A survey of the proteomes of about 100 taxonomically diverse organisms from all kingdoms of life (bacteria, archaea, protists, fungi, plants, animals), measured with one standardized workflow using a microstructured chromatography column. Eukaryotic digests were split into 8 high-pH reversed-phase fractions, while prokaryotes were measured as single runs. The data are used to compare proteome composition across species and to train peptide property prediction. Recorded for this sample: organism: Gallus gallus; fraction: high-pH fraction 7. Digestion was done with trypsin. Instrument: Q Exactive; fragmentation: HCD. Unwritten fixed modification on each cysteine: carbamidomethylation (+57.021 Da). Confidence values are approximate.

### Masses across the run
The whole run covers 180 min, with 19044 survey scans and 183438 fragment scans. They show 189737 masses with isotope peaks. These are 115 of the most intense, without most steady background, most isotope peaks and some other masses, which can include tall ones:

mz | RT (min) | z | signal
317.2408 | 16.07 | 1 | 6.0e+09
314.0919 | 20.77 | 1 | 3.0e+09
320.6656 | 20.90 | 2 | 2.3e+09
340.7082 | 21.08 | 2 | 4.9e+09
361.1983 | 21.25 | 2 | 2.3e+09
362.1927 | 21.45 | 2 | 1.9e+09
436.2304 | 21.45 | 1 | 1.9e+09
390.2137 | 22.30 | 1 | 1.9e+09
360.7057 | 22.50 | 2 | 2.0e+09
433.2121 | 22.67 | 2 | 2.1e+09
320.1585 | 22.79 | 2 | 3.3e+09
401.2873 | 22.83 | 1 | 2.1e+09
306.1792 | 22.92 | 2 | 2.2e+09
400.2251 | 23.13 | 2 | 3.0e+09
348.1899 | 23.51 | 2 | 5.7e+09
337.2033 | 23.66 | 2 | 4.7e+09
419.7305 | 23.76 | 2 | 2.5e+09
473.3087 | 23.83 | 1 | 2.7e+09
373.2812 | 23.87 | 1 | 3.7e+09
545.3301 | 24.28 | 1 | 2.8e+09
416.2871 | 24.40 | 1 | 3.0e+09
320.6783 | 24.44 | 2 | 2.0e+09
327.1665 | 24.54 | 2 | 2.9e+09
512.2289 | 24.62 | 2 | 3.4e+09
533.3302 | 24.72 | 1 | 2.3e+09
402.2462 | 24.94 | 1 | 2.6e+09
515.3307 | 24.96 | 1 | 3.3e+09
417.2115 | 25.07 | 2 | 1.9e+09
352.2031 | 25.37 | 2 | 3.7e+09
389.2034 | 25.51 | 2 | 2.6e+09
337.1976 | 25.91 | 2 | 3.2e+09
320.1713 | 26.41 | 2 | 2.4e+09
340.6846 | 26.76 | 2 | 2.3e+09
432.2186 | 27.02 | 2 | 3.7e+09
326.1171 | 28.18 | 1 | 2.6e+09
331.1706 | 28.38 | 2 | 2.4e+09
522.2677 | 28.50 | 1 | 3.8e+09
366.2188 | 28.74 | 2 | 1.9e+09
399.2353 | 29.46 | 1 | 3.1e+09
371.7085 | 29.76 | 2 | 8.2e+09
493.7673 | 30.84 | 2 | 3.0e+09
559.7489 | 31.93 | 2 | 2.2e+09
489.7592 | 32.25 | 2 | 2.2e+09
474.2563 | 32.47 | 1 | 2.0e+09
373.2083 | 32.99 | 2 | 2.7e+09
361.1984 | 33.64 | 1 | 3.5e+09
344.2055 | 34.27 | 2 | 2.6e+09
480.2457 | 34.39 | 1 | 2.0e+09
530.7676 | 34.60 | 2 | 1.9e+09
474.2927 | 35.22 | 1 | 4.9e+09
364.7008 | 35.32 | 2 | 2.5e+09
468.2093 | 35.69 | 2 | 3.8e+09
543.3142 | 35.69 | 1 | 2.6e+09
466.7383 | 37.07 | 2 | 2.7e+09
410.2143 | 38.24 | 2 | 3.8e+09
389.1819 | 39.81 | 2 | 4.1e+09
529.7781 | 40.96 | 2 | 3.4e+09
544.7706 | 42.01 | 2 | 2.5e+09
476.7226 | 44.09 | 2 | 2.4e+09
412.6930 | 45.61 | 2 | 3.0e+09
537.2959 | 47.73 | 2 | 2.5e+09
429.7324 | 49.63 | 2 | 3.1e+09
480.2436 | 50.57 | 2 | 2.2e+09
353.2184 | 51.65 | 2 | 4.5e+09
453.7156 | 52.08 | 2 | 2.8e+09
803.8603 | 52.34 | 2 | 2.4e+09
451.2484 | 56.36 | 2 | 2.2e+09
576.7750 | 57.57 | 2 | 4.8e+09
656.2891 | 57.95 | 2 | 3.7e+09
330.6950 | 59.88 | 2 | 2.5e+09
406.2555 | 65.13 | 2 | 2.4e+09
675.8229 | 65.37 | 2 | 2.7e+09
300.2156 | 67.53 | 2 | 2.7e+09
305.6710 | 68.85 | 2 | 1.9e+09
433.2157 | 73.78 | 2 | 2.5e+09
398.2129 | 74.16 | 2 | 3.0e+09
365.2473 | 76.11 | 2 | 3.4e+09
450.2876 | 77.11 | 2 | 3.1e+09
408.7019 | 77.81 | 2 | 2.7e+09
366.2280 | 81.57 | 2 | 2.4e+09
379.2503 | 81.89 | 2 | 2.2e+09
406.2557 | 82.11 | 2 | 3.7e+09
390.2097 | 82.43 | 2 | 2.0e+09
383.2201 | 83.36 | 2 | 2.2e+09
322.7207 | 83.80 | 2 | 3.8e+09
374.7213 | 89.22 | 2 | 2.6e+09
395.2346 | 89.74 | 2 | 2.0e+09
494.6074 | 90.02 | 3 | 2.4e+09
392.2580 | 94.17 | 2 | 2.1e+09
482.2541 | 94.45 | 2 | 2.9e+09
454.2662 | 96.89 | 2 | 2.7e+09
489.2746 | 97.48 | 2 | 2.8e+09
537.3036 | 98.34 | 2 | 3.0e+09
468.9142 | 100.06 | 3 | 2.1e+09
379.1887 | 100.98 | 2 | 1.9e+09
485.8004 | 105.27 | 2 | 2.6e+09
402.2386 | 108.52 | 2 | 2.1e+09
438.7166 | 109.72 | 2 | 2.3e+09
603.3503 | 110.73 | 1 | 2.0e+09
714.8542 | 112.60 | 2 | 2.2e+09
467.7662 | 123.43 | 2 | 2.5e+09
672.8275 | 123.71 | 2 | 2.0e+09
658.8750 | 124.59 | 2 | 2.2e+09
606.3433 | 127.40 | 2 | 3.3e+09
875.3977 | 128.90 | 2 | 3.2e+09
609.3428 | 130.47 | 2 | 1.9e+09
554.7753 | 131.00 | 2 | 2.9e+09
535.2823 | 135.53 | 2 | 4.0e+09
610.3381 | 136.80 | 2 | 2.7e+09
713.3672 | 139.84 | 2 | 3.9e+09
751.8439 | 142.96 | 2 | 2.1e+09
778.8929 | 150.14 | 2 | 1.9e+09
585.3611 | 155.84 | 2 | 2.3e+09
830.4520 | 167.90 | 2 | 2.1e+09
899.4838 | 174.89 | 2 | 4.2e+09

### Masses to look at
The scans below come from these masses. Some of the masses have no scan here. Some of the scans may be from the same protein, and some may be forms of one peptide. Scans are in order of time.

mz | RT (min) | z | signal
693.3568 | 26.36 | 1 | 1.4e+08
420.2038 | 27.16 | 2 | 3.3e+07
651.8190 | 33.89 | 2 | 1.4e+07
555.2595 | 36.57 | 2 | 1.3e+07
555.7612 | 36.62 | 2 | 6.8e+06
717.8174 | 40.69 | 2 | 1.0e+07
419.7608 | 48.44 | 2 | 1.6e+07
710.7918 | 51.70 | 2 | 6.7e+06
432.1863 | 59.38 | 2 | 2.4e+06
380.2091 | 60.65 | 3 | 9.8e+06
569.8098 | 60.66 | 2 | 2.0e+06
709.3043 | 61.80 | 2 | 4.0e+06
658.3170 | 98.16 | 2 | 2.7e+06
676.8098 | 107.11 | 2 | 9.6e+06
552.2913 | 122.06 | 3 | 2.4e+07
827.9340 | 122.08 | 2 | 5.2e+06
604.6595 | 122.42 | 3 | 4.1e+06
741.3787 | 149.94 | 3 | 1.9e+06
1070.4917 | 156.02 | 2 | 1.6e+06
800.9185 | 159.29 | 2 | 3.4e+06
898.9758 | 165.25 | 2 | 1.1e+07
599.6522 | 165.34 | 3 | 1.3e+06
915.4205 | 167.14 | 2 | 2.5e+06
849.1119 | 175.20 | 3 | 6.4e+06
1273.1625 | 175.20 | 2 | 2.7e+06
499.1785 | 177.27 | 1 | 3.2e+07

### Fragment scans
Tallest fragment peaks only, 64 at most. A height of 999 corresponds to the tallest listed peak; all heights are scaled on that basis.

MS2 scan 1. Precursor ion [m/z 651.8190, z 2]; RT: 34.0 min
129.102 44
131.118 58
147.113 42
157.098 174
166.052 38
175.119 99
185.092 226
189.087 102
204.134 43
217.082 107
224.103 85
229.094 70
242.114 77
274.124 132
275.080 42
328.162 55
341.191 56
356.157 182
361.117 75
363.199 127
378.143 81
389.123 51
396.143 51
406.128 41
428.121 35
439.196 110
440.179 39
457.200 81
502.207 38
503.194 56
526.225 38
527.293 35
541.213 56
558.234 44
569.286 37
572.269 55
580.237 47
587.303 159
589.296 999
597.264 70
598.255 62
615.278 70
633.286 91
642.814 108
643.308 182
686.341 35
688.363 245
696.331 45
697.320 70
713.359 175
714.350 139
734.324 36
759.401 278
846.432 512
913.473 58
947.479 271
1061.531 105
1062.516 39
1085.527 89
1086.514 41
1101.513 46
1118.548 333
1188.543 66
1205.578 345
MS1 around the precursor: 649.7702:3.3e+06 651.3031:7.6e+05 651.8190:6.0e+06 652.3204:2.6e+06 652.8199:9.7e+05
Peak labels: 175.119 = y_1 +R | 363.199 = y_3 +TS | 589.296 = y_5 +PE | 688.363 = y_6 +V | 759.401 = y_7 +A | 846.432 = y_8 +S | 947.479 = y_9 +T | 1061.531 = y_10 +N | 1118.548 = y_11 +G | 1205.578 = y_12 +S | 185.092 = b_2 +PS | 242.114 = b_3 +G | 356.157 = b_4 +N | 457.200 = b_5 +T | 615.278 = b_7 +SA | 714.350 = b_8 +V | 572.269 = y_5-NH3 | 1101.513 = y_11-NH3 | 1188.543 = y_12-NH3 | 224.103 = b_3-H2O | 439.196 = b_5-H2O | 440.179 = b_5-NH3 | 526.225 = b_6-H2O | 597.264 = b_7-H2O | 598.255 = b_7-NH3 | 696.331 = b_8-H2O | 697.320 = b_8-NH3 | 157.098 = a_2 | 328.162 = a_4 | 642.814 = p-H2O 2+ | 643.308 = p-NH3 2+ | 189.087 = internal TS
Peptide: PSGNTSAVPETSR [99%]
Protein: [histone H3]-trimethyl-L-lysine(27) demethylase (KDM6A, A0A8V0Y9D2)

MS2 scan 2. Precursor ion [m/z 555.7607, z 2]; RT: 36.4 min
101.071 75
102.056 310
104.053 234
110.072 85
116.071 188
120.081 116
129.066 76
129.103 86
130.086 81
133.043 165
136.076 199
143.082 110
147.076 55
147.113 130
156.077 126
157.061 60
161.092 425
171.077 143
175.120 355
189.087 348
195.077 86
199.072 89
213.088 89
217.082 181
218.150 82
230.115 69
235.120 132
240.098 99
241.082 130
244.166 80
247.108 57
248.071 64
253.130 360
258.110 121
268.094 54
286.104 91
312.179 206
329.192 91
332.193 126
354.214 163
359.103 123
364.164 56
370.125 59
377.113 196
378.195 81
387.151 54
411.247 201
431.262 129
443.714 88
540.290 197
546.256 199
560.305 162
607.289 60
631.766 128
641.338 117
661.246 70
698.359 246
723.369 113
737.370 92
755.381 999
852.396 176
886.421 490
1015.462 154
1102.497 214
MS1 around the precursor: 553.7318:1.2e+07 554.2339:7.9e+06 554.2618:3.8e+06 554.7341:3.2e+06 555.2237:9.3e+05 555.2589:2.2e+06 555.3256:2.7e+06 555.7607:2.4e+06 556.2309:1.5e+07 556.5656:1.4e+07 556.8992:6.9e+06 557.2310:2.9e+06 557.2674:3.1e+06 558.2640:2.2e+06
Peak labels: 147.113 = y_1 +K | 218.150 = y_2 +A | 332.193 = y_3 +N | 431.262 = y_4 +V | 560.305 = y_5 +E | 723.369 = y_6 +Y | 258.110 = b_2 +QE | 387.151 = b_3 +E | 129.103 = y_1-H2O | 130.086 = y_1-NH3 | 240.098 = b_2-H2O | 241.082 = b_2-NH3 | 370.125 = b_3-NH3 | 661.246 = b_5-H2O | 101.071 = a_1 | 230.115 = a_2 | 546.256 = p-H2O 2+ | 102.056 = Imm-E | 136.076 = Imm-Y
Peptide: QEEYEVNAK at M+1 [99%]
Protein: tRNA N(3)-cytidine methyltransferase METTL2 (METTL2, Q5ZHP8)

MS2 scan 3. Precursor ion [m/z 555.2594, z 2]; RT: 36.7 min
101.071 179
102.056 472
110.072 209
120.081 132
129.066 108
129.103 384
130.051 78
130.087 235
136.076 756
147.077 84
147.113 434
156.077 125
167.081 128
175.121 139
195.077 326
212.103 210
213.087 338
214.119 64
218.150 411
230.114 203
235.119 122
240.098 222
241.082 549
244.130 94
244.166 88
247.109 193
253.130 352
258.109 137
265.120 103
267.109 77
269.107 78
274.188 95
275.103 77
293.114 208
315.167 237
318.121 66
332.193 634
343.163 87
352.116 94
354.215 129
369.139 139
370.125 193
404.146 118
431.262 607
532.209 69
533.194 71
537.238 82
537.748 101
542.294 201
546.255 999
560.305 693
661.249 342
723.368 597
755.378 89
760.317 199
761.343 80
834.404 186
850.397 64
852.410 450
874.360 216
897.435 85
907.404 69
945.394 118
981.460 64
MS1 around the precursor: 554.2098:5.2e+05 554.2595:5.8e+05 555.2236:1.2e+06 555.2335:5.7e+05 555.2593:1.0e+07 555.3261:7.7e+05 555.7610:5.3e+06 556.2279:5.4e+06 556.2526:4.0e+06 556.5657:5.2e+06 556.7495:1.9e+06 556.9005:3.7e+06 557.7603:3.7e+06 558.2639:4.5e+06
Peak labels: 147.113 = y_1 +K | 218.150 = y_2 +A | 332.193 = y_3 +N | 431.262 = y_4 +V | 560.305 = y_5 +E | 723.368 = y_6 +Y | 852.410 = y_7 +E | 981.460 = y_8 +E | 258.109 = b_2 +QE | 129.103 = y_1-H2O | 130.087 = y_1-NH3 | 315.167 = y_3-NH3 | 542.294 = y_5-H2O | 834.404 = y_7-H2O | 240.098 = b_2-H2O | 241.082 = b_2-NH3 | 369.139 = b_3-H2O | 370.125 = b_3-NH3 | 532.209 = b_4-H2O | 533.194 = b_4-NH3 | 661.249 = b_5-H2O | 760.317 = b_6-H2O | 874.360 = b_7-H2O | 945.394 = b_8-H2O | 101.071 = a_1 | 230.114 = a_2 | 546.255 = p-H2O 2+ | 214.119 = internal VN | 265.120 = internal EY-CO | 275.103 = internal EY-H2O | 293.114 = internal EY | 343.163 = internal EVN | 102.056 = Imm-E | 136.076 = Imm-Y
Peptide: QEEYEVNAK [99%]
Protein: tRNA N(3)-cytidine methyltransferase METTL2 (METTL2, Q5ZHP8)

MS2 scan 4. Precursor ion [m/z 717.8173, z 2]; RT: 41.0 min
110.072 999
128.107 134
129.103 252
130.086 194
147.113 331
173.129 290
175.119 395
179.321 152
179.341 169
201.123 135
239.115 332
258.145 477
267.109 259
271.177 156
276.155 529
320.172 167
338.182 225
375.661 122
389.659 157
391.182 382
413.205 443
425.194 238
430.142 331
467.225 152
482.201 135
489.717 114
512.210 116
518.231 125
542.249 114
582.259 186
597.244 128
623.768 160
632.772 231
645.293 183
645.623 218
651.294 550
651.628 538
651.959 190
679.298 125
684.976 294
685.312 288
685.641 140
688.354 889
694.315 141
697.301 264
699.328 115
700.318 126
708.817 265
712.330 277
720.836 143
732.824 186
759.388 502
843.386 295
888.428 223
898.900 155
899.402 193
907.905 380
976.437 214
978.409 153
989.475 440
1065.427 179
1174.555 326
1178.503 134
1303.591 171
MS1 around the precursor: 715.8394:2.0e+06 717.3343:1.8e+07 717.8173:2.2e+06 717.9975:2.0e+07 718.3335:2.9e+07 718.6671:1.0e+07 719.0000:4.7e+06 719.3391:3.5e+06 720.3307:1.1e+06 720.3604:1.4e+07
Peak labels: 175.119 = y_1 +R | 1065.427 = y_10 | 1178.503 = y_11 +L | 843.386 = b_8 | 239.115 = b_2-H2O | 708.817 = p-H2O 2+
Peptide: QQLSAAEDCGEAR [80%]; else MPEVNMDNLDEK [10%]
Different peptides fit this precursor.
Protein: KIF-binding protein (Kifbp, Q5ZIL9), if the peptide is right

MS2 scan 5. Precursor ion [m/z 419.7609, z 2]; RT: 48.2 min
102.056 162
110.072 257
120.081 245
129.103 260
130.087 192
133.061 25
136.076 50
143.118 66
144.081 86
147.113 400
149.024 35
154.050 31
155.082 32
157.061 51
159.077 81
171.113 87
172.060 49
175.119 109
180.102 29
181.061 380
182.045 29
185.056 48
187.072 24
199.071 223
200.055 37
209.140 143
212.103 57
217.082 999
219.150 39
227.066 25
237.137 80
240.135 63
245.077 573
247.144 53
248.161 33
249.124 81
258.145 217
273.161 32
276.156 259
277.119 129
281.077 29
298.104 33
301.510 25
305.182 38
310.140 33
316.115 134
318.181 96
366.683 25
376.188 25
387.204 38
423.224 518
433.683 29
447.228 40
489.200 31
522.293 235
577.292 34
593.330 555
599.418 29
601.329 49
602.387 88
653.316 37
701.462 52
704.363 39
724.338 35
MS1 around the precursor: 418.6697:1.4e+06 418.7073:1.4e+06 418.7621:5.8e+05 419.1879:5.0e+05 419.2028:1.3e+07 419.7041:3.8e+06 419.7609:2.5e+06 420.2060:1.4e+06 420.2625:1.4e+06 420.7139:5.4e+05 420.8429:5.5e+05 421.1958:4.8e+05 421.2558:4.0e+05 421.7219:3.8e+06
Peak labels: 147.113 = y_1 +K | 248.161 = y_2 +T | 305.182 = y_3 +G | 602.387 = y_6 +ALI | 701.462 = y_7 +V | 237.137 = b_2 +HV | 129.103 = y_1-H2O | 130.087 = y_1-NH3 | 209.140 = a_2 | 110.072 = Imm-H
Peptide: HVALIGTK [98%]
Protein: Nucleoporin 88 (NUP88, A0A8V1AL56)

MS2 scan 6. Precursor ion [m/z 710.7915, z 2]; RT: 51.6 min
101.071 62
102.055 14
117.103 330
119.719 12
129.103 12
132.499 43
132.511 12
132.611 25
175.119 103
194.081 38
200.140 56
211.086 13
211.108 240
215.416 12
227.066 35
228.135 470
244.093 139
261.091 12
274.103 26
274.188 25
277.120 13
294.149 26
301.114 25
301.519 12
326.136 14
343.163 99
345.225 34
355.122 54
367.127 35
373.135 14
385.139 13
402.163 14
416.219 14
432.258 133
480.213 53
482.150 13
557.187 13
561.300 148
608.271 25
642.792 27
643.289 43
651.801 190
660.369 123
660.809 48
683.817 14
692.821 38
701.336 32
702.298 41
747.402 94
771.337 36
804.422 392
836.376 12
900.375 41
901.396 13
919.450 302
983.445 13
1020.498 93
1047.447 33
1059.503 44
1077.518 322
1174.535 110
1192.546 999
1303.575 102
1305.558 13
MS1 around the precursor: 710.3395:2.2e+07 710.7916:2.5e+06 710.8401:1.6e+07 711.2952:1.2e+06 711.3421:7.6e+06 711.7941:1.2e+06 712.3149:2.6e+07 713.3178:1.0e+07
Peak labels: 294.149 = y_2 +M(ox)K | 480.213 = y_4 +GE | 608.271 = y_5 +Q | 771.337 = y_6 +Y | 900.375 = y_7 +E | 1047.447 = y_8 +F | 373.135 = b_3 +EDQ | 129.103 = y_1-H2O | 277.120 = y_2-NH3 | 836.376 = y_7-CH4SO | 983.445 = y_8-CH4SO | 227.066 = b_2-H2O | 355.122 = b_3-H2O | 102.055 = a_1 | 101.071 = Imm-Q
Peptide: EDQFEYQGEM(ox)K at M+1 [90%]
Protein: DOCKER domain-containing protein (A0A8V0ZWD6)

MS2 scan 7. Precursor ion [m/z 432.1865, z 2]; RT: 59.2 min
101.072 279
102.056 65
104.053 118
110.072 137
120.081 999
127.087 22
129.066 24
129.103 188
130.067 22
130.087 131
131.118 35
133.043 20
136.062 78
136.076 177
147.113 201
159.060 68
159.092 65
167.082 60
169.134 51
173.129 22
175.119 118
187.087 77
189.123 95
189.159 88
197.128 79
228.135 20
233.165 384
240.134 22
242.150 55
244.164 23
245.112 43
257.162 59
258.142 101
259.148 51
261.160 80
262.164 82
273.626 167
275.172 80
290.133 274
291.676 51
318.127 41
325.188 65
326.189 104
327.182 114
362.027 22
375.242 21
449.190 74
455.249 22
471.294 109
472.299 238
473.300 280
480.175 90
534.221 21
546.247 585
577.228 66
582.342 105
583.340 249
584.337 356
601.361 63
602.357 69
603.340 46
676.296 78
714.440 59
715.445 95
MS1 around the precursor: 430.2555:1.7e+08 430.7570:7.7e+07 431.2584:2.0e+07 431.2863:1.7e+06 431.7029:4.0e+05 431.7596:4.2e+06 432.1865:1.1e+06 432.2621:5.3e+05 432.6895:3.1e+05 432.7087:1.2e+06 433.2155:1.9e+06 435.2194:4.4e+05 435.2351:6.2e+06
Peak labels: no assignments
Peptide: no reliable match

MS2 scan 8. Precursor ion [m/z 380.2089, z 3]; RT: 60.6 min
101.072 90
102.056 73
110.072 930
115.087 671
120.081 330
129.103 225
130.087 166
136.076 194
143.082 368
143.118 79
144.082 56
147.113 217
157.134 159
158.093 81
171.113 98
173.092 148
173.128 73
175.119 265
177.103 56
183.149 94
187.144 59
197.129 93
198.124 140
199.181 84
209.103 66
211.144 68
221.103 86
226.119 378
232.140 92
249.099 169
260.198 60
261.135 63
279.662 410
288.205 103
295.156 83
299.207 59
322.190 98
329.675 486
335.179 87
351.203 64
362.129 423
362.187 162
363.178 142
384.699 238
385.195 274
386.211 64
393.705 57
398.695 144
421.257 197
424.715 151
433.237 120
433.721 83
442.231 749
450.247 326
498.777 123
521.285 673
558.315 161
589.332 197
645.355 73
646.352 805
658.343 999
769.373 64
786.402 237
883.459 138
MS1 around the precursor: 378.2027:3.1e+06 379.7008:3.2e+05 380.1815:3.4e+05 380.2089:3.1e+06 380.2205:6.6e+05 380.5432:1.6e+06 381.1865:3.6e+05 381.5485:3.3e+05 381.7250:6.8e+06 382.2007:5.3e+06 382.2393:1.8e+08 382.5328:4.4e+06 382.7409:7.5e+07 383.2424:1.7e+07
Peak labels: 175.119 = y_1 +R | 232.140 = y_2 +G | 450.247 = y_4 +AF | 521.285 = y_5 +A | 658.343 = y_6 +H | 329.675 = y_6 2+ | 786.402 = y_7 +Q | 393.705 = y_7 2+ | 883.459 = y_8 +P | 442.231 = y_8 2+ | 295.156 = y_8 3+ | 498.777 = y_9 2+ +L | 143.082 = b_2 +AA | 158.093 = y_1-NH3 | 362.187 = y_3-NH3 | 769.373 = y_7-NH3 | 385.195 = y_7-NH3 2+ | 433.721 = y_8-NH3 2+ | 115.087 = a_2 | 183.149 = internal LP-CO | 198.124 = internal PQ-CO | 209.103 = internal HA | 211.144 = internal LP | 226.119 = internal PQ | 363.178 = internal PQH | 101.072 = Imm-Q | 110.072 = Imm-H | 120.081 = Imm-F
Peptide: AALPQHAAFGR [99%]
Protein: Nucleoporin 88 (NUP88, A0A8V1AL56)

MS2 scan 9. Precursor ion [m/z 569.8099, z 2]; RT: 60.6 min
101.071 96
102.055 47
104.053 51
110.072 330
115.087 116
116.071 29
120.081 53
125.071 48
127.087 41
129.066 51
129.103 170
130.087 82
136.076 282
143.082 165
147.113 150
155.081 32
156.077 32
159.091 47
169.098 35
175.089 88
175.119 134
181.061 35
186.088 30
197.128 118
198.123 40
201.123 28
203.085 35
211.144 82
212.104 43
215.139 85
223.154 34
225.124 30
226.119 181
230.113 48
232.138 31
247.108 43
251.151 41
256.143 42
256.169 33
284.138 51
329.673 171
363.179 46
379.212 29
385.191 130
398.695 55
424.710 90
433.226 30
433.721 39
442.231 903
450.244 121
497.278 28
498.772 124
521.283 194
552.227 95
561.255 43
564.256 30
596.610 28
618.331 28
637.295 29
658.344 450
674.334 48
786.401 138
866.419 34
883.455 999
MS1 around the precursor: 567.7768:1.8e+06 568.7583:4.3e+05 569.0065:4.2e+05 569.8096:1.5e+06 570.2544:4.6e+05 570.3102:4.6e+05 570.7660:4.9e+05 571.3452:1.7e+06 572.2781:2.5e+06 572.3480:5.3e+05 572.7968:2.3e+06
Same neutral mass as scan 8, at another charge and at about the same time. Recurring here: that scan's y_4, y_5, y_6, y_6 2+, y_7, y_8, y_8 2+ and y_9 2+.
Peak labels: 175.119 = y_1 +R | 232.138 = y_2 +G | 379.212 = y_3 +F | 450.244 = y_4 +A | 521.283 = y_5 +A | 658.344 = y_6 +H | 329.673 = y_6 2+ | 786.401 = y_7 +Q | 883.455 = y_8 +P | 442.231 = y_8 2+ | 498.772 = y_9 2+ +L | 143.082 = b_2 +AA | 256.169 = b_3 +L | 618.331 = b_6 +PQH | 433.226 = y_4-NH3 | 385.191 = y_7-NH3 2+ | 866.419 = y_8-NH3 | 433.721 = y_8-NH3 2+ | 125.071 = b_2-H2O | 115.087 = a_2 | 198.123 = internal PQ-CO | 211.144 = internal LP | 226.119 = internal PQ | 363.179 = internal PQH | 101.071 = Imm-Q | 110.072 = Imm-H | 120.081 = Imm-F
Peptide: AALPQHAAFGR [99%]
Protein: Nucleoporin 88 (NUP88, A0A8V1AL56)

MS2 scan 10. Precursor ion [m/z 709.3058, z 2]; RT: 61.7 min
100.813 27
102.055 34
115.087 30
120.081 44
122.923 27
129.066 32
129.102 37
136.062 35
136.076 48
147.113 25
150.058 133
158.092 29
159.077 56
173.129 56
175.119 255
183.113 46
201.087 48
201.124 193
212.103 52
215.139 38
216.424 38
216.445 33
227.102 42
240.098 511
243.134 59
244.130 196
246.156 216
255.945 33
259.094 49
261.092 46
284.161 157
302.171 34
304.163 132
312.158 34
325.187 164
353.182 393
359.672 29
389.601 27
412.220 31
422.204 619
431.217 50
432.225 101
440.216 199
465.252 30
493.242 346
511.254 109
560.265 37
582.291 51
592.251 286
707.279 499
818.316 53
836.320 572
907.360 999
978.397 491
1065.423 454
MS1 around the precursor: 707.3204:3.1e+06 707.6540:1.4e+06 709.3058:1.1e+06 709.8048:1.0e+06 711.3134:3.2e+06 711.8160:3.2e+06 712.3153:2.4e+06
Peak labels: 175.119 = y_1 +R | 246.156 = y_2 +A | 432.225 = y_4 +GE | 592.251 = y_5 +C | 707.279 = y_6 +D | 836.320 = y_7 +E | 907.360 = y_8 +A | 978.397 = y_9 +A | 1065.423 = y_10 +S | 240.098 = b_2 +(pyro)-QQ | 353.182 = b_3 +L | 440.216 = b_4 +S | 511.254 = b_5 +A | 582.291 = b_6 +A | 158.092 = y_1-NH3 | 818.316 = y_7-H2O | 422.204 = b_4-H2O | 493.242 = b_5-H2O | 212.103 = a_2 | 325.187 = a_3 | 412.220 = a_4 | 159.077 = internal SA | 173.129 = internal LS-CO | 183.113 = internal LS-H2O | 201.087 = internal AE | 201.124 = internal LS | 102.055 = Imm-E
Peptide: (pyro)-QQLSAAEDCGEAR [99%]
Protein: KIF-binding protein (Kifbp, Q5ZIL9)

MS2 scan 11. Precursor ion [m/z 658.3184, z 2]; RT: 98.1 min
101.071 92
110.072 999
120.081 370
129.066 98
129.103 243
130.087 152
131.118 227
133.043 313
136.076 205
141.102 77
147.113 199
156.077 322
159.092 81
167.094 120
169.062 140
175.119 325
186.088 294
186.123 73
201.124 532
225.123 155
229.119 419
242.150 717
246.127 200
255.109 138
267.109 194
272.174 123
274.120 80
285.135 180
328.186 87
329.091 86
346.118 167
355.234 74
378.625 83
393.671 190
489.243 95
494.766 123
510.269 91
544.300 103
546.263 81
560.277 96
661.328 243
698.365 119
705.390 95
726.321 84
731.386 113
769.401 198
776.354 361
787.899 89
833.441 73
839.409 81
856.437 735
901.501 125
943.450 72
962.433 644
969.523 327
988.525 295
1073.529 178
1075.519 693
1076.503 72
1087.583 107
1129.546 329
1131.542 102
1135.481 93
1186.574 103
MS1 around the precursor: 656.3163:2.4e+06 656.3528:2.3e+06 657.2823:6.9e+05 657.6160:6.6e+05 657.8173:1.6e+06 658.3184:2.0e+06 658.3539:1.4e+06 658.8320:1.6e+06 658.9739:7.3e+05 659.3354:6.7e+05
Peak labels: 175.119 = y_1 +R | 698.365 = y_5 | 769.401 = y_6 +A | 856.437 = y_7 +S | 969.523 = y_8 +L | 1129.546 = y_9 +C | 186.088 = b_2 +GQ | 346.118 = b_3 +C | 839.409 = y_7-NH3 | 169.062 = b_2-NH3 | 329.091 = b_3-NH3 | 101.071 = Imm-Q | 120.081 = Imm-F | 133.043 = Imm-C(cam) | 136.076 = Imm-Y
Peptide: GQCLSANFYVR at M+1 [99%]
Protein: tRNA N(3)-cytidine methyltransferase METTL2 (METTL2, Q5ZHP8)

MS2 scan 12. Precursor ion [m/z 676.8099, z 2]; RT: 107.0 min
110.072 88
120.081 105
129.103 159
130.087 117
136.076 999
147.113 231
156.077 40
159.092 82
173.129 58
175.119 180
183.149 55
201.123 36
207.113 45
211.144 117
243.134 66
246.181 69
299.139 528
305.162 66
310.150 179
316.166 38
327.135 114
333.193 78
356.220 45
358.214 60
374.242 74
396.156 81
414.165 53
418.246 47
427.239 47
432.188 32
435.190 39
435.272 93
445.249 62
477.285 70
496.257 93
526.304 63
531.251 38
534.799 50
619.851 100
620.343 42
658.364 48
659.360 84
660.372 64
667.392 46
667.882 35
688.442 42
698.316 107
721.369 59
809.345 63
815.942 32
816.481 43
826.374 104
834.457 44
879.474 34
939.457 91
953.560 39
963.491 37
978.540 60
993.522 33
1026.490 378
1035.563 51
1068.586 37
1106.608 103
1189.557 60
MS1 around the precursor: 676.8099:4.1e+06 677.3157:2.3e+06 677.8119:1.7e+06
Peak labels: 147.113 = y_1 +K | 333.193 = y_2 +W | 496.257 = y_3 +Y | 698.316 = y_5 +SD | 826.374 = y_6 +Q | 939.457 = y_7 +L | 1026.490 = y_8 +S | 1189.557 = y_9 +Y | 327.135 = b_2 +YY | 414.165 = b_3 +S | 129.103 = y_1-H2O | 130.087 = y_1-NH3 | 316.166 = y_2-NH3 | 809.345 = y_6-NH3 | 396.156 = b_3-H2O | 299.139 = a_2 | 173.129 = internal SL-CO | 201.123 = internal SL | 136.076 = Imm-Y | 159.092 = Imm-W
Peptide: YYSLQSDYWK [99%]
Protein: [histone H3]-trimethyl-L-lysine(27) demethylase (KDM6A, A0A8V0Y9D2)

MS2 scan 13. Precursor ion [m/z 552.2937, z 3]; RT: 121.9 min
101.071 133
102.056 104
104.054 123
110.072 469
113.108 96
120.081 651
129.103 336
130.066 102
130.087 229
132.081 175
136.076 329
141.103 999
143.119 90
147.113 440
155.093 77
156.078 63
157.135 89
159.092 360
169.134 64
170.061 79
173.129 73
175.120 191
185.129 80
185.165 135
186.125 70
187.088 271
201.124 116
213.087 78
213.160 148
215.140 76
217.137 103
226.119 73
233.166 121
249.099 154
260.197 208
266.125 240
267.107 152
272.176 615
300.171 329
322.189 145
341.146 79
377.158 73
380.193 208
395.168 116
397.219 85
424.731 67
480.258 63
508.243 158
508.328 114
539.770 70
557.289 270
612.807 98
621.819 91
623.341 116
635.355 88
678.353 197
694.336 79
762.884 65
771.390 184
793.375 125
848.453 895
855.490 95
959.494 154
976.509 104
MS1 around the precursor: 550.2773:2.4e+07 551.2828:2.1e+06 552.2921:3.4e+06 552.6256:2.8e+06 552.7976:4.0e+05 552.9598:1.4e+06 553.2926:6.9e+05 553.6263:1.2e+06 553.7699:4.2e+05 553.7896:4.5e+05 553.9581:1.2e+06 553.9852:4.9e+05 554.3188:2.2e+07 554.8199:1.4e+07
Peak labels: 147.113 = y_1 +K | 260.197 = y_2 +L | 623.341 = y_5 +DTF | 848.453 = y_7 +PQ | 424.731 = y_7 2+ | 976.509 = y_8 +Q | 557.289 = y_9 2+ +H | 678.353 = y_11 2+ +IE | 771.390 = y_12 2+ +W | 300.171 = b_2 +LW | 129.103 = y_1-H2O | 130.087 = y_1-NH3 | 959.494 = y_8-NH3 | 612.807 = y_10-H2O 2+ | 762.884 = y_12-NH3 2+ | 272.176 = a_2 | 226.119 = internal QP | 249.099 = internal EH-H2O | 266.125 = internal HQ | 267.107 = internal EH | 341.146 = internal PQD | 377.158 = internal EHQ-H2O | 380.193 = internal IEH | 395.168 = internal EHQ | 101.071 = Imm-Q | 102.056 = Imm-E | 110.072 = Imm-H | 120.081 = Imm-F | 159.092 = Imm-W
Peptide: LWIEHQPQDTFLK [99%]
Protein: Beta-galactosidase (GLB1L2, A0A8V1AA85)

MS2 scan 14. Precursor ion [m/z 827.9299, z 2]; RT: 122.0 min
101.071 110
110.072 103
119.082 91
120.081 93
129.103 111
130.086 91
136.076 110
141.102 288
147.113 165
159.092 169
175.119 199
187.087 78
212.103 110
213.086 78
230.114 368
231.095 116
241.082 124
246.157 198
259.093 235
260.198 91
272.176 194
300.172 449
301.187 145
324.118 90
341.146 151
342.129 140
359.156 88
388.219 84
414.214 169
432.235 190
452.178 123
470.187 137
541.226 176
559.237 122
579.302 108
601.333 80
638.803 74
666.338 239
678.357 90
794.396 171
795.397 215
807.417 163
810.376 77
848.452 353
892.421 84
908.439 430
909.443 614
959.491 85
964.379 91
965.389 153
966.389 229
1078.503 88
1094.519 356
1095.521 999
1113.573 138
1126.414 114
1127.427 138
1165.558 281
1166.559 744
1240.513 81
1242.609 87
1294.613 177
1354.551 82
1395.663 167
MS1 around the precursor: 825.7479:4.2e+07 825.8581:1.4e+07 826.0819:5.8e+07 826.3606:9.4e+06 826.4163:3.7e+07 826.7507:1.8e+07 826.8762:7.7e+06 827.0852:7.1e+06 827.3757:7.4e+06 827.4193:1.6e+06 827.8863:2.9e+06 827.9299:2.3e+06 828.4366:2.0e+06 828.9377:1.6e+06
The same neutral mass as scan 13, at another charge and at about the same time. The peaks in common include that scan's b_2, y_1, y_2, y_7 and y_11 2+.
Peak labels: 147.113 = y_1 +K | 260.198 = y_2 +L | 848.452 = y_7 | 1113.573 = y_9 +HQ | 1242.609 = y_10 +E | 678.357 = y_11 2+ +I | 300.172 = b_2 +LW | 807.417 = b_6 | 1395.663 = b_11 | 129.103 = y_1-H2O | 130.086 = y_1-NH3 | 959.491 = y_8-NH3 | 272.176 = a_2 | 341.146 = internal PQD | 101.071 = Imm-Q | 110.072 = Imm-H | 120.081 = Imm-F | 159.092 = Imm-W
Peptide: LWIEHQPQDTFLK [99%]
Protein: Beta-galactosidase (GLB1L2, A0A8V1AA85)

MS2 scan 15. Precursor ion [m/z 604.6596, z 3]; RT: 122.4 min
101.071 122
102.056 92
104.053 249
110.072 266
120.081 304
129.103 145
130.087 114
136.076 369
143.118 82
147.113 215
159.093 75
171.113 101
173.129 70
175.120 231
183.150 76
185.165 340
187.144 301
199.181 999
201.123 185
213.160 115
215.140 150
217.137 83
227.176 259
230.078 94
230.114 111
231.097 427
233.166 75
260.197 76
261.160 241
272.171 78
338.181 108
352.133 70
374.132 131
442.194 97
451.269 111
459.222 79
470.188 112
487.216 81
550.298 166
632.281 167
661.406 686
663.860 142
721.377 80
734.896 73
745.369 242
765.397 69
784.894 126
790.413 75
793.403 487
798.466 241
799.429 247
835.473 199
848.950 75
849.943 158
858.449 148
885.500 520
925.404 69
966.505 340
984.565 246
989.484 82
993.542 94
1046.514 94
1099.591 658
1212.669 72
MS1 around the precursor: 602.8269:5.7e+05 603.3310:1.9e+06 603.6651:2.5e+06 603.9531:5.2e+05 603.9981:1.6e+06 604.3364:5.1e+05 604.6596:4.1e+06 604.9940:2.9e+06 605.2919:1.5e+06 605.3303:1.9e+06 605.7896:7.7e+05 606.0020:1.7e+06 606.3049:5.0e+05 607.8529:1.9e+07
Peak labels: 175.120 = y_1 +R | 338.181 = y_2 +Y | 451.269 = y_3 +I | 661.406 = y_5 +PI | 798.466 = y_6 +H | 885.500 = y_7 +S | 984.565 = y_8 +V | 1099.591 = y_9 +D | 550.298 = y_9 2+ | 1212.669 = y_10 +I | 663.860 = y_11 2+ +N | 721.377 = y_12 2+ +D | 793.403 = y_14 2+ +GS | 849.943 = y_15 2+ +L | 227.176 = b_2 +IL | 784.894 = y_14-NH3 2+ | 199.181 = a_2 | 143.118 = internal LG-CO | 171.113 = internal LG | 230.078 = internal DN | 374.132 = internal GSDN | 110.072 = Imm-H | 136.076 = Imm-Y
Peptide: ILGSDNIDVSHPIIYR [99%]
Protein: Protein fem-1 homolog B (FEM1B, Q5ZM55)

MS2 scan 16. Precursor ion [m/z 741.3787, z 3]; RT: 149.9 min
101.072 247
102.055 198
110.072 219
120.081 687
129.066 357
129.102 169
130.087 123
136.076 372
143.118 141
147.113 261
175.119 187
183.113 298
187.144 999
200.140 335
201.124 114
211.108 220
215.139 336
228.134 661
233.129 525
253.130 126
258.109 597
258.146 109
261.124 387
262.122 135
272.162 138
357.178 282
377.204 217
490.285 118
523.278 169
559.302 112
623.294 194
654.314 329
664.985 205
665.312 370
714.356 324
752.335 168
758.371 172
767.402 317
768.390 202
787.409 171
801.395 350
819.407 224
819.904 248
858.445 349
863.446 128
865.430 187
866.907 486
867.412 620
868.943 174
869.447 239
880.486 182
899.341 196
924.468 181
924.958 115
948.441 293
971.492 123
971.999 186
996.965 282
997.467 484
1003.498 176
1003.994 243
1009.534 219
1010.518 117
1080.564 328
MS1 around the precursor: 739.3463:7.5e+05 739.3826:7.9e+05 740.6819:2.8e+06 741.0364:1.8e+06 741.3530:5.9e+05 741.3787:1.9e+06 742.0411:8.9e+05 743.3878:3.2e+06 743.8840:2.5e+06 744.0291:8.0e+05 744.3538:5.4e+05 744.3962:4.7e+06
Peak labels: 175.119 = y_1 +R | 623.294 = y_5 | 752.335 = y_6 +E | 865.430 = y_7 +L | 1003.498 = y_17 2+ | 215.139 = b_2 +TL | 272.162 = b_3 +G | 559.302 = y_5-CH4SO | 971.492 = y_17-CH4SO 2+ | 819.407 = b_15-NH3 2+ | 187.144 = a_2 | 101.072 = Imm-Q | 102.055 = Imm-E | 110.072 = Imm-H | 120.081 = Imm-F | 819.904 = b_15-NH3 2+ isotope | 971.999 = y_17-CH4SO 2+ isotope | 1003.994 = y_17 2+ isotope
Peptide: TLGLQTEHSQFLLEGM(ox)PFR at M+2 [60%]; else anything else [40%]
Protein: Beta-galactosidase (GLB1L2, A0A8V1AA85), if the peptide is right

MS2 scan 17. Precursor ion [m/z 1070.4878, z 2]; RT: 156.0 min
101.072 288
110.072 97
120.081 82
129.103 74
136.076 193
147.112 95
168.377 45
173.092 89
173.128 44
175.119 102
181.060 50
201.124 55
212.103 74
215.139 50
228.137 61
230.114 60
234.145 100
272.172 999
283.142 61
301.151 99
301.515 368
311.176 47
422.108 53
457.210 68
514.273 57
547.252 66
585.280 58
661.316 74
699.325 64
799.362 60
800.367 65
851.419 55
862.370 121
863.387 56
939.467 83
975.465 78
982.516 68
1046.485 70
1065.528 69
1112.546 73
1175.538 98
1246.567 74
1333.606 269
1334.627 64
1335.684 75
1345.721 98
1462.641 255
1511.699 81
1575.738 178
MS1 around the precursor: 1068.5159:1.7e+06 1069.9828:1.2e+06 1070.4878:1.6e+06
Peak labels: 147.112 = y_1 +K | 457.210 = y_3 +YM(ox) | 585.280 = y_4 +Q | 699.325 = y_5 +N | 862.370 = y_6 +Y | 975.465 = y_7 +L | 1046.485 = y_8 +A | 1175.538 = y_9 +E | 1246.567 = y_10 +A | 1333.606 = y_11 +S | 1462.641 = y_12 +E | 1575.738 = y_13 +L | 173.092 = b_2 +TA | 301.151 = b_3 +Q | 129.103 = y_1-H2O | 283.142 = b_3-H2O | 547.252 = b_5-H2O | 661.316 = b_6-NH3 | 101.072 = Imm-Q | 136.076 = Imm-Y
Peptide: TAQTYLESAEALYNQYM(ox)K [90%]
Protein: KIF-binding protein (Kifbp, Q5ZIL9)

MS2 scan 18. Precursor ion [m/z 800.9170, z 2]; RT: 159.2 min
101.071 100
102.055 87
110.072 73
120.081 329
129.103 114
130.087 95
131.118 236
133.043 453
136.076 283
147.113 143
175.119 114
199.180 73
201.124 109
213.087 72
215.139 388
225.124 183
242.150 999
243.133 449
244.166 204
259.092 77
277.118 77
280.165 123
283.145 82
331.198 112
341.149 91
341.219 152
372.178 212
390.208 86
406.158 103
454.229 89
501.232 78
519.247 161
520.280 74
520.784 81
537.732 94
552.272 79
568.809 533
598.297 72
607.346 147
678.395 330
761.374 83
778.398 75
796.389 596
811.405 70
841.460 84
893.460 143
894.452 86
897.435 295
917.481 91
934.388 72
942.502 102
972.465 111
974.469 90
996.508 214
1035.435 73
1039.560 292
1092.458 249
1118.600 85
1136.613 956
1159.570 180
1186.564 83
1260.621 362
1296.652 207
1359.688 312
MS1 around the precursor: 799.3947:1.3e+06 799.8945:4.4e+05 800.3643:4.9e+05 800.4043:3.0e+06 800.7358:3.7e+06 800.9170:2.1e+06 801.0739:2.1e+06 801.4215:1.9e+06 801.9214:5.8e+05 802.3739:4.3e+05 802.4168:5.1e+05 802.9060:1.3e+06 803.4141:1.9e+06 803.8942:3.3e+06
Peak labels: 147.113 = y_1 +K | 552.272 = y_4 +FEE | 796.389 = y_6 +PF | 897.435 = y_7 +T | 996.508 = y_8 +V | 1159.570 = y_9 +Y | 1260.621 = y_10 +T | 1359.688 = y_11 +V | 242.150 = b_2 +IQ | 341.219 = b_3 +V | 129.103 = y_1-H2O | 130.087 = y_1-NH3 | 225.124 = b_2-NH3 | 101.071 = Imm-Q | 102.055 = Imm-E | 120.081 = Imm-F | 136.076 = Imm-Y
Peptide: IQVTYVTPFFEEK [99%]
Protein: DOCKER domain-containing protein (A0A8V0ZWD6)

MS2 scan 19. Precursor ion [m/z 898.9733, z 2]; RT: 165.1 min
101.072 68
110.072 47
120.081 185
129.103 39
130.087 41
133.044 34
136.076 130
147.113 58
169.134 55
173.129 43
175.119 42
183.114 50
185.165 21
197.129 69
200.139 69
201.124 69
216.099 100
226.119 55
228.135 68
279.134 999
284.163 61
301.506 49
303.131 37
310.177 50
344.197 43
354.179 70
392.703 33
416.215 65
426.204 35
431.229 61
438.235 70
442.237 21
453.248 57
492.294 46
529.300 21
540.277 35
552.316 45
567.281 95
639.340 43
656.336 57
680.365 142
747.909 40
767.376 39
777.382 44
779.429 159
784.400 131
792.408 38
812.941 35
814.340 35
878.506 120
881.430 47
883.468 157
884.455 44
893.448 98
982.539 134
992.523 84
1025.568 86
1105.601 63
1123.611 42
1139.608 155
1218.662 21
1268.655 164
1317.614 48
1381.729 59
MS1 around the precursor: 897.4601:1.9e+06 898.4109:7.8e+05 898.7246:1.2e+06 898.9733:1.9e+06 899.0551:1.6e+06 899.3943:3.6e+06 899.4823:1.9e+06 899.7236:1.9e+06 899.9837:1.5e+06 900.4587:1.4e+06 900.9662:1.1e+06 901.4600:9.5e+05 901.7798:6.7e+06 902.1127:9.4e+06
Peak labels: 147.113 = y_1 +K | 310.177 = y_2 +Y | 438.235 = y_3 +Q | 567.281 = y_4 +E | 680.365 = y_5 +L | 779.429 = y_6 +V | 878.506 = y_7 +V | 1025.568 = y_8 +F | 1139.608 = y_9 +N | 1268.655 = y_10 +E | 1381.729 = y_11 +L | 201.124 = b_2 +IS | 416.215 = b_4 +TN | 529.300 = b_5 +L | 129.103 = y_1-H2O | 130.087 = y_1-NH3 | 183.114 = b_2-H2O | 284.163 = b_3-H2O | 173.129 = a_2 | 303.131 = internal STN | 101.072 = Imm-Q | 120.081 = Imm-F | 136.076 = Imm-Y
Peptide: ISTNLENFVVLEQYK [99%]
Protein: [histone H3]-trimethyl-L-lysine(27) demethylase (KDM6A, A0A8V0Y9D2)

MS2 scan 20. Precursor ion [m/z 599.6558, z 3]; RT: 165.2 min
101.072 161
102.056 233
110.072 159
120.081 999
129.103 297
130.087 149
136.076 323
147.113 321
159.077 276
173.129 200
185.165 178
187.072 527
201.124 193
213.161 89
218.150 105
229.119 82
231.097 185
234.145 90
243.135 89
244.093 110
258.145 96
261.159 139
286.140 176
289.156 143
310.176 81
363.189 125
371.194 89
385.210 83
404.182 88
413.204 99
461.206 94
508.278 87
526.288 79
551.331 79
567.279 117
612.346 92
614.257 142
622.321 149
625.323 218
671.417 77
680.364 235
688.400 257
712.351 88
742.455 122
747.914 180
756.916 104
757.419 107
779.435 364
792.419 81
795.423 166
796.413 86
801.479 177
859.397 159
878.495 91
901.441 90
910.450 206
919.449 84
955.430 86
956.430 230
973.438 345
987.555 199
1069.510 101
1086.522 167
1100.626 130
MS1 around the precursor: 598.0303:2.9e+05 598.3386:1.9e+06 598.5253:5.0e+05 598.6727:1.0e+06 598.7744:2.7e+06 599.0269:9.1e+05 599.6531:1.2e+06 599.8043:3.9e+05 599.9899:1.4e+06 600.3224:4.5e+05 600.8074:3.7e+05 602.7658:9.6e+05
The same neutral mass as scan 19, at another charge and at about the same time. Recurring here: that scan's b_2, y_1, y_2, y_4, y_5, y_6 and y_7.
Peak labels: 147.113 = y_1 +K | 310.176 = y_2 +Y | 567.279 = y_4 +EQ | 680.364 = y_5 +L | 779.435 = y_6 +V | 878.495 = y_7 +V | 201.124 = b_2 +IS | 919.449 = b_8 | 129.103 = y_1-H2O | 130.087 = y_1-NH3 | 901.441 = b_8-H2O | 173.129 = a_2 | 371.194 = internal LEQ | 101.072 = Imm-Q | 102.056 = Imm-E | 120.081 = Imm-F | 136.076 = Imm-Y
Peptide: ISTNLENFVVLEQYK [90%]
Protein: [histone H3]-trimethyl-L-lysine(27) demethylase (KDM6A, A0A8V0Y9D2)

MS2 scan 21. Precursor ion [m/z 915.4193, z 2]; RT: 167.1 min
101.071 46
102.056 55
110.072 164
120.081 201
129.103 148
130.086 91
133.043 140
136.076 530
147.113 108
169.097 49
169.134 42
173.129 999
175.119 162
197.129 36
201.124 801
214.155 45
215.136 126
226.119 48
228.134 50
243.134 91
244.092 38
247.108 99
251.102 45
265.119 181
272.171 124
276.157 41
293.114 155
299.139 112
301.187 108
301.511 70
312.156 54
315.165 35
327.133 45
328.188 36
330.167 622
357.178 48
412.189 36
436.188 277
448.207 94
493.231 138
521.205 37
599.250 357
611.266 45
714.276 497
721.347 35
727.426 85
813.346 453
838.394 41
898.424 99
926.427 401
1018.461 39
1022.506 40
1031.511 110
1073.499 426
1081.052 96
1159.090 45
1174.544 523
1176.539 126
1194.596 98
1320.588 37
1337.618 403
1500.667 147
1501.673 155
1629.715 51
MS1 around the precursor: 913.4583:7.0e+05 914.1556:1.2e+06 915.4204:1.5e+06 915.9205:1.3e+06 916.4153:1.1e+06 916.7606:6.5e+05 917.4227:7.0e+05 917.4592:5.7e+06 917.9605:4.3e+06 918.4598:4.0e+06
Peak labels: 147.113 = y_1 +K | 276.157 = y_2 +E | 436.188 = y_3 +C | 599.250 = y_4 +Y | 714.276 = y_5 +D | 813.346 = y_6 +V | 926.427 = y_7 +L | 1073.499 = y_8 +F | 1174.544 = y_9 +T | 1337.618 = y_10 +Y | 1500.667 = y_11 +Y | 1629.715 = y_12 +E | 201.124 = b_2 +SL | 330.167 = b_3 +E | 493.231 = b_4 +Y | 129.103 = y_1-H2O | 130.086 = y_1-NH3 | 1320.588 = y_10-NH3 | 312.156 = b_3-H2O | 173.129 = a_2 | 243.134 = internal LE | 247.108 = internal YT-H2O | 265.119 = internal YT | 293.114 = internal EY | 299.139 = internal YY-CO | 327.133 = internal YY | 328.188 = internal LVD | 412.189 = internal YTF | 102.056 = Imm-E | 120.081 = Imm-F | 133.043 = Imm-C(cam) | 136.076 = Imm-Y | 1501.673 = y_11 isotope
Peptide: SLEYYTFLVDYCEK [99%]
Protein: KIF-binding protein (Kifbp, Q5ZIL9)

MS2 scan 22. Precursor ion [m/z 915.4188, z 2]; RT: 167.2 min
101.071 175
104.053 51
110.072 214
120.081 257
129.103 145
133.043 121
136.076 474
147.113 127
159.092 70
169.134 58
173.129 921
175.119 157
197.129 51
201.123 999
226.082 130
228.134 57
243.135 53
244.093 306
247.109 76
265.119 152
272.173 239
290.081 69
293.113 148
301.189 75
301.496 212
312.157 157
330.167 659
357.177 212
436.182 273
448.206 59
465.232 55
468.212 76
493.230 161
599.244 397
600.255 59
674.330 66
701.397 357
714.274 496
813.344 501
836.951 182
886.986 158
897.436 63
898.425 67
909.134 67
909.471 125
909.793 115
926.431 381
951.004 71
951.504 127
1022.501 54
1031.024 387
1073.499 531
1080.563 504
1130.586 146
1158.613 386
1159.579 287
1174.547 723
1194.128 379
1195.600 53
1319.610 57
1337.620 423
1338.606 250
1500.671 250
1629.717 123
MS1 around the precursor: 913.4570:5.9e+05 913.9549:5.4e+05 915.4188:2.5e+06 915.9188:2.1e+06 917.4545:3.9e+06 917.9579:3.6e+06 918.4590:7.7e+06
Same precursor as scan 21 and at about the same time. Shared peaks include that scan's y_5, y_6, y_7, y_8, y_9, y_10, y_11 and y_12.
Peak labels: 147.113 = y_1 +K | 436.182 = y_3 +CE | 714.274 = y_5 +DY | 813.344 = y_6 +V | 926.431 = y_7 +L | 1073.499 = y_8 +F | 1174.547 = y_9 +T | 1337.620 = y_10 +Y | 1500.671 = y_11 +Y | 1629.717 = y_12 +E | 201.123 = b_2 +SL | 330.167 = b_3 +E | 493.230 = b_4 +Y | 129.103 = y_1-H2O | 1319.610 = y_10-H2O | 312.157 = b_3-H2O | 173.129 = a_2 | 465.232 = a_4 | 243.135 = internal LE | 247.109 = internal YT-H2O | 265.119 = internal YT | 290.081 = internal CE | 293.113 = internal EY | 120.081 = Imm-F | 133.043 = Imm-C(cam) | 136.076 = Imm-Y
Peptide: SLEYYTFLVDYCEK [99%]
Protein: KIF-binding protein (Kifbp, Q5ZIL9)

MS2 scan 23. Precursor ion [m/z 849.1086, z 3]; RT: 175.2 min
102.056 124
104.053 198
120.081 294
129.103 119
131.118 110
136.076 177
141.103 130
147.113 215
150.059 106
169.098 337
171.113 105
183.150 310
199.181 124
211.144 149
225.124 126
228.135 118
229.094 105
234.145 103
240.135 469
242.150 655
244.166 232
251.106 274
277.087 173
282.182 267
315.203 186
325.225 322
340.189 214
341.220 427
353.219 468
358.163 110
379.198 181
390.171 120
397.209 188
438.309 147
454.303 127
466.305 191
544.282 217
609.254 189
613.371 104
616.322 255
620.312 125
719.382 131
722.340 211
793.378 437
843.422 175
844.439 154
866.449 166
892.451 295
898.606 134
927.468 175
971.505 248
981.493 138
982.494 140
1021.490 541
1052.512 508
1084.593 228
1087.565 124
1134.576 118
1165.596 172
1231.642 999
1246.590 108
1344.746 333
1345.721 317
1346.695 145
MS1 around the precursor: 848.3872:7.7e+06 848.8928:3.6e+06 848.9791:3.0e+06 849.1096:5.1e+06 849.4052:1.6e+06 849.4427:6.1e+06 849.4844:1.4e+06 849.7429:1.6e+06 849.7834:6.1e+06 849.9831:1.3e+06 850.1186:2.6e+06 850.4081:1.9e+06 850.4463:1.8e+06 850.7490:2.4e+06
Peak labels: 147.113 = y_1 +K | 234.145 = y_2 +S | 609.254 = y_5 +DEM | 722.340 = y_6 +I | 793.378 = y_7 +A | 892.451 = y_8 +V | 1021.490 = y_9 +E | 1134.576 = y_10 +I | 616.322 = y_11 2+ +P | 242.150 = b_2 +IQ | 341.220 = b_3 +V | 454.303 = b_4 +I | 1087.565 = b_10 | 129.103 = y_1-H2O | 225.124 = b_2-NH3 | 340.189 = internal PIE | 358.163 = internal IDE | 102.056 = Imm-E | 104.053 = Imm-M
Peptide: IQVISQTSTELNPIEVAIDEMSK [99%]
Protein: DOCKER domain-containing protein (A0A8V0ZWD6)
Apparently also in the isolation window: ILQSSSEVGYDAMLGEFVNMVEK, 3+, precursor 849.41. Ions: 620.312 = y_5 | 719.382 = y_6 | 844.439 = b_8 | 866.449 = y_7 | 1052.512 = y_9 | 1165.596 = y_10

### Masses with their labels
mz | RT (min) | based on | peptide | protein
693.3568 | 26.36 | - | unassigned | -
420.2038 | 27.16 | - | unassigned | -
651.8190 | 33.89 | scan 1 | PSGNTSAVPETSR | KDM6A
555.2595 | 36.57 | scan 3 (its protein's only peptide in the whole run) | QEEYEVNAK | METTL2 (rests on one peptide)
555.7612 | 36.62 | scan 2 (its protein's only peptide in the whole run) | QEEYEVNAK at M+1 | METTL2 (rests on one peptide)
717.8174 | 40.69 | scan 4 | QQLSAAEDCGEAR (uncertain) | Kifbp, if the peptide is right
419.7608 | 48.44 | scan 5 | HVALIGTK | NUP88
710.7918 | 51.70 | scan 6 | EDQFEYQGEM(ox)K at M+1 | DOCKER domain-containing protein (A0A8V0ZWD6)
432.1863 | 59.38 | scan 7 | unassigned | -
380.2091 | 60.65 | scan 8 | AALPQHAAFGR | NUP88
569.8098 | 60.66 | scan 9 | AALPQHAAFGR | NUP88
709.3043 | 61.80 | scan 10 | (pyro)-QQLSAAEDCGEAR | Kifbp
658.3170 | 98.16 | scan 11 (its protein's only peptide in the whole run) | GQCLSANFYVR at M+1 | METTL2 (rests on one peptide)
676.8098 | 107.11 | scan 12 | YYSLQSDYWK | KDM6A
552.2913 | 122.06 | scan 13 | LWIEHQPQDTFLK | GLB1L2
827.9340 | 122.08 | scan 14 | LWIEHQPQDTFLK | GLB1L2
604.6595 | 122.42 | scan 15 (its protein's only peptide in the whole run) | ILGSDNIDVSHPIIYR | FEM1B (rests on one peptide)
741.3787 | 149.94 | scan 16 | TLGLQTEHSQFLLEGM(ox)PFR at M+2 (uncertain) | GLB1L2, if the peptide is right
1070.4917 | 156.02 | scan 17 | TAQTYLESAEALYNQYM(ox)K | Kifbp
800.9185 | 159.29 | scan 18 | IQVTYVTPFFEEK | DOCKER domain-containing protein (A0A8V0ZWD6)
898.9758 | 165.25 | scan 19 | ISTNLENFVVLEQYK | KDM6A
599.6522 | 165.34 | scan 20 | ISTNLENFVVLEQYK | KDM6A
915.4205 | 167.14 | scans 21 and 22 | SLEYYTFLVDYCEK | Kifbp
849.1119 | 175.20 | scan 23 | IQVISQTSTELNPIEVAIDEMSK | DOCKER domain-containing protein (A0A8V0ZWD6)
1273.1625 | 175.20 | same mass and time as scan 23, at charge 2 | IQVISQTSTELNPIEVAIDEMSK | DOCKER domain-containing protein (A0A8V0ZWD6)
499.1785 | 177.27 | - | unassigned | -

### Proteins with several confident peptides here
- Scans 1, 12, 19 and 20: 3 peptides of [histone H3]-trimethyl-L-lysine(27) demethylase (KDM6A, A0A8V0Y9D2). These scans cover residues 119-128, 773-785 and 1417-1431 of its 1462 residues.
- Scans 2, 3 and 11: 2 peptides of tRNA N(3)-cytidine methyltransferase METTL2 (METTL2, Q5ZHP8). These scans cover residues 61-69 and 299-309 of its 370 residues.
- Scans 5, 8 and 9: 2 peptides of Nucleoporin 88 (NUP88, A0A8V1AL56). These scans cover residues 13-23 and 103-110 of its 722 residues.
- Scans 6, 18 and 23: 3 peptides of DOCKER domain-containing protein (A0A8V0ZWD6). These scans cover residues 531-543, 600-622 and 705-715 of its 775 residues.
- Scans 10, 17, 21 and 22: 3 peptides of KIF-binding protein (Kifbp, Q5ZIL9). These scans cover residues 50-62, 131-148 and 544-557 of its 594 residues. Scan 4 may belong here too.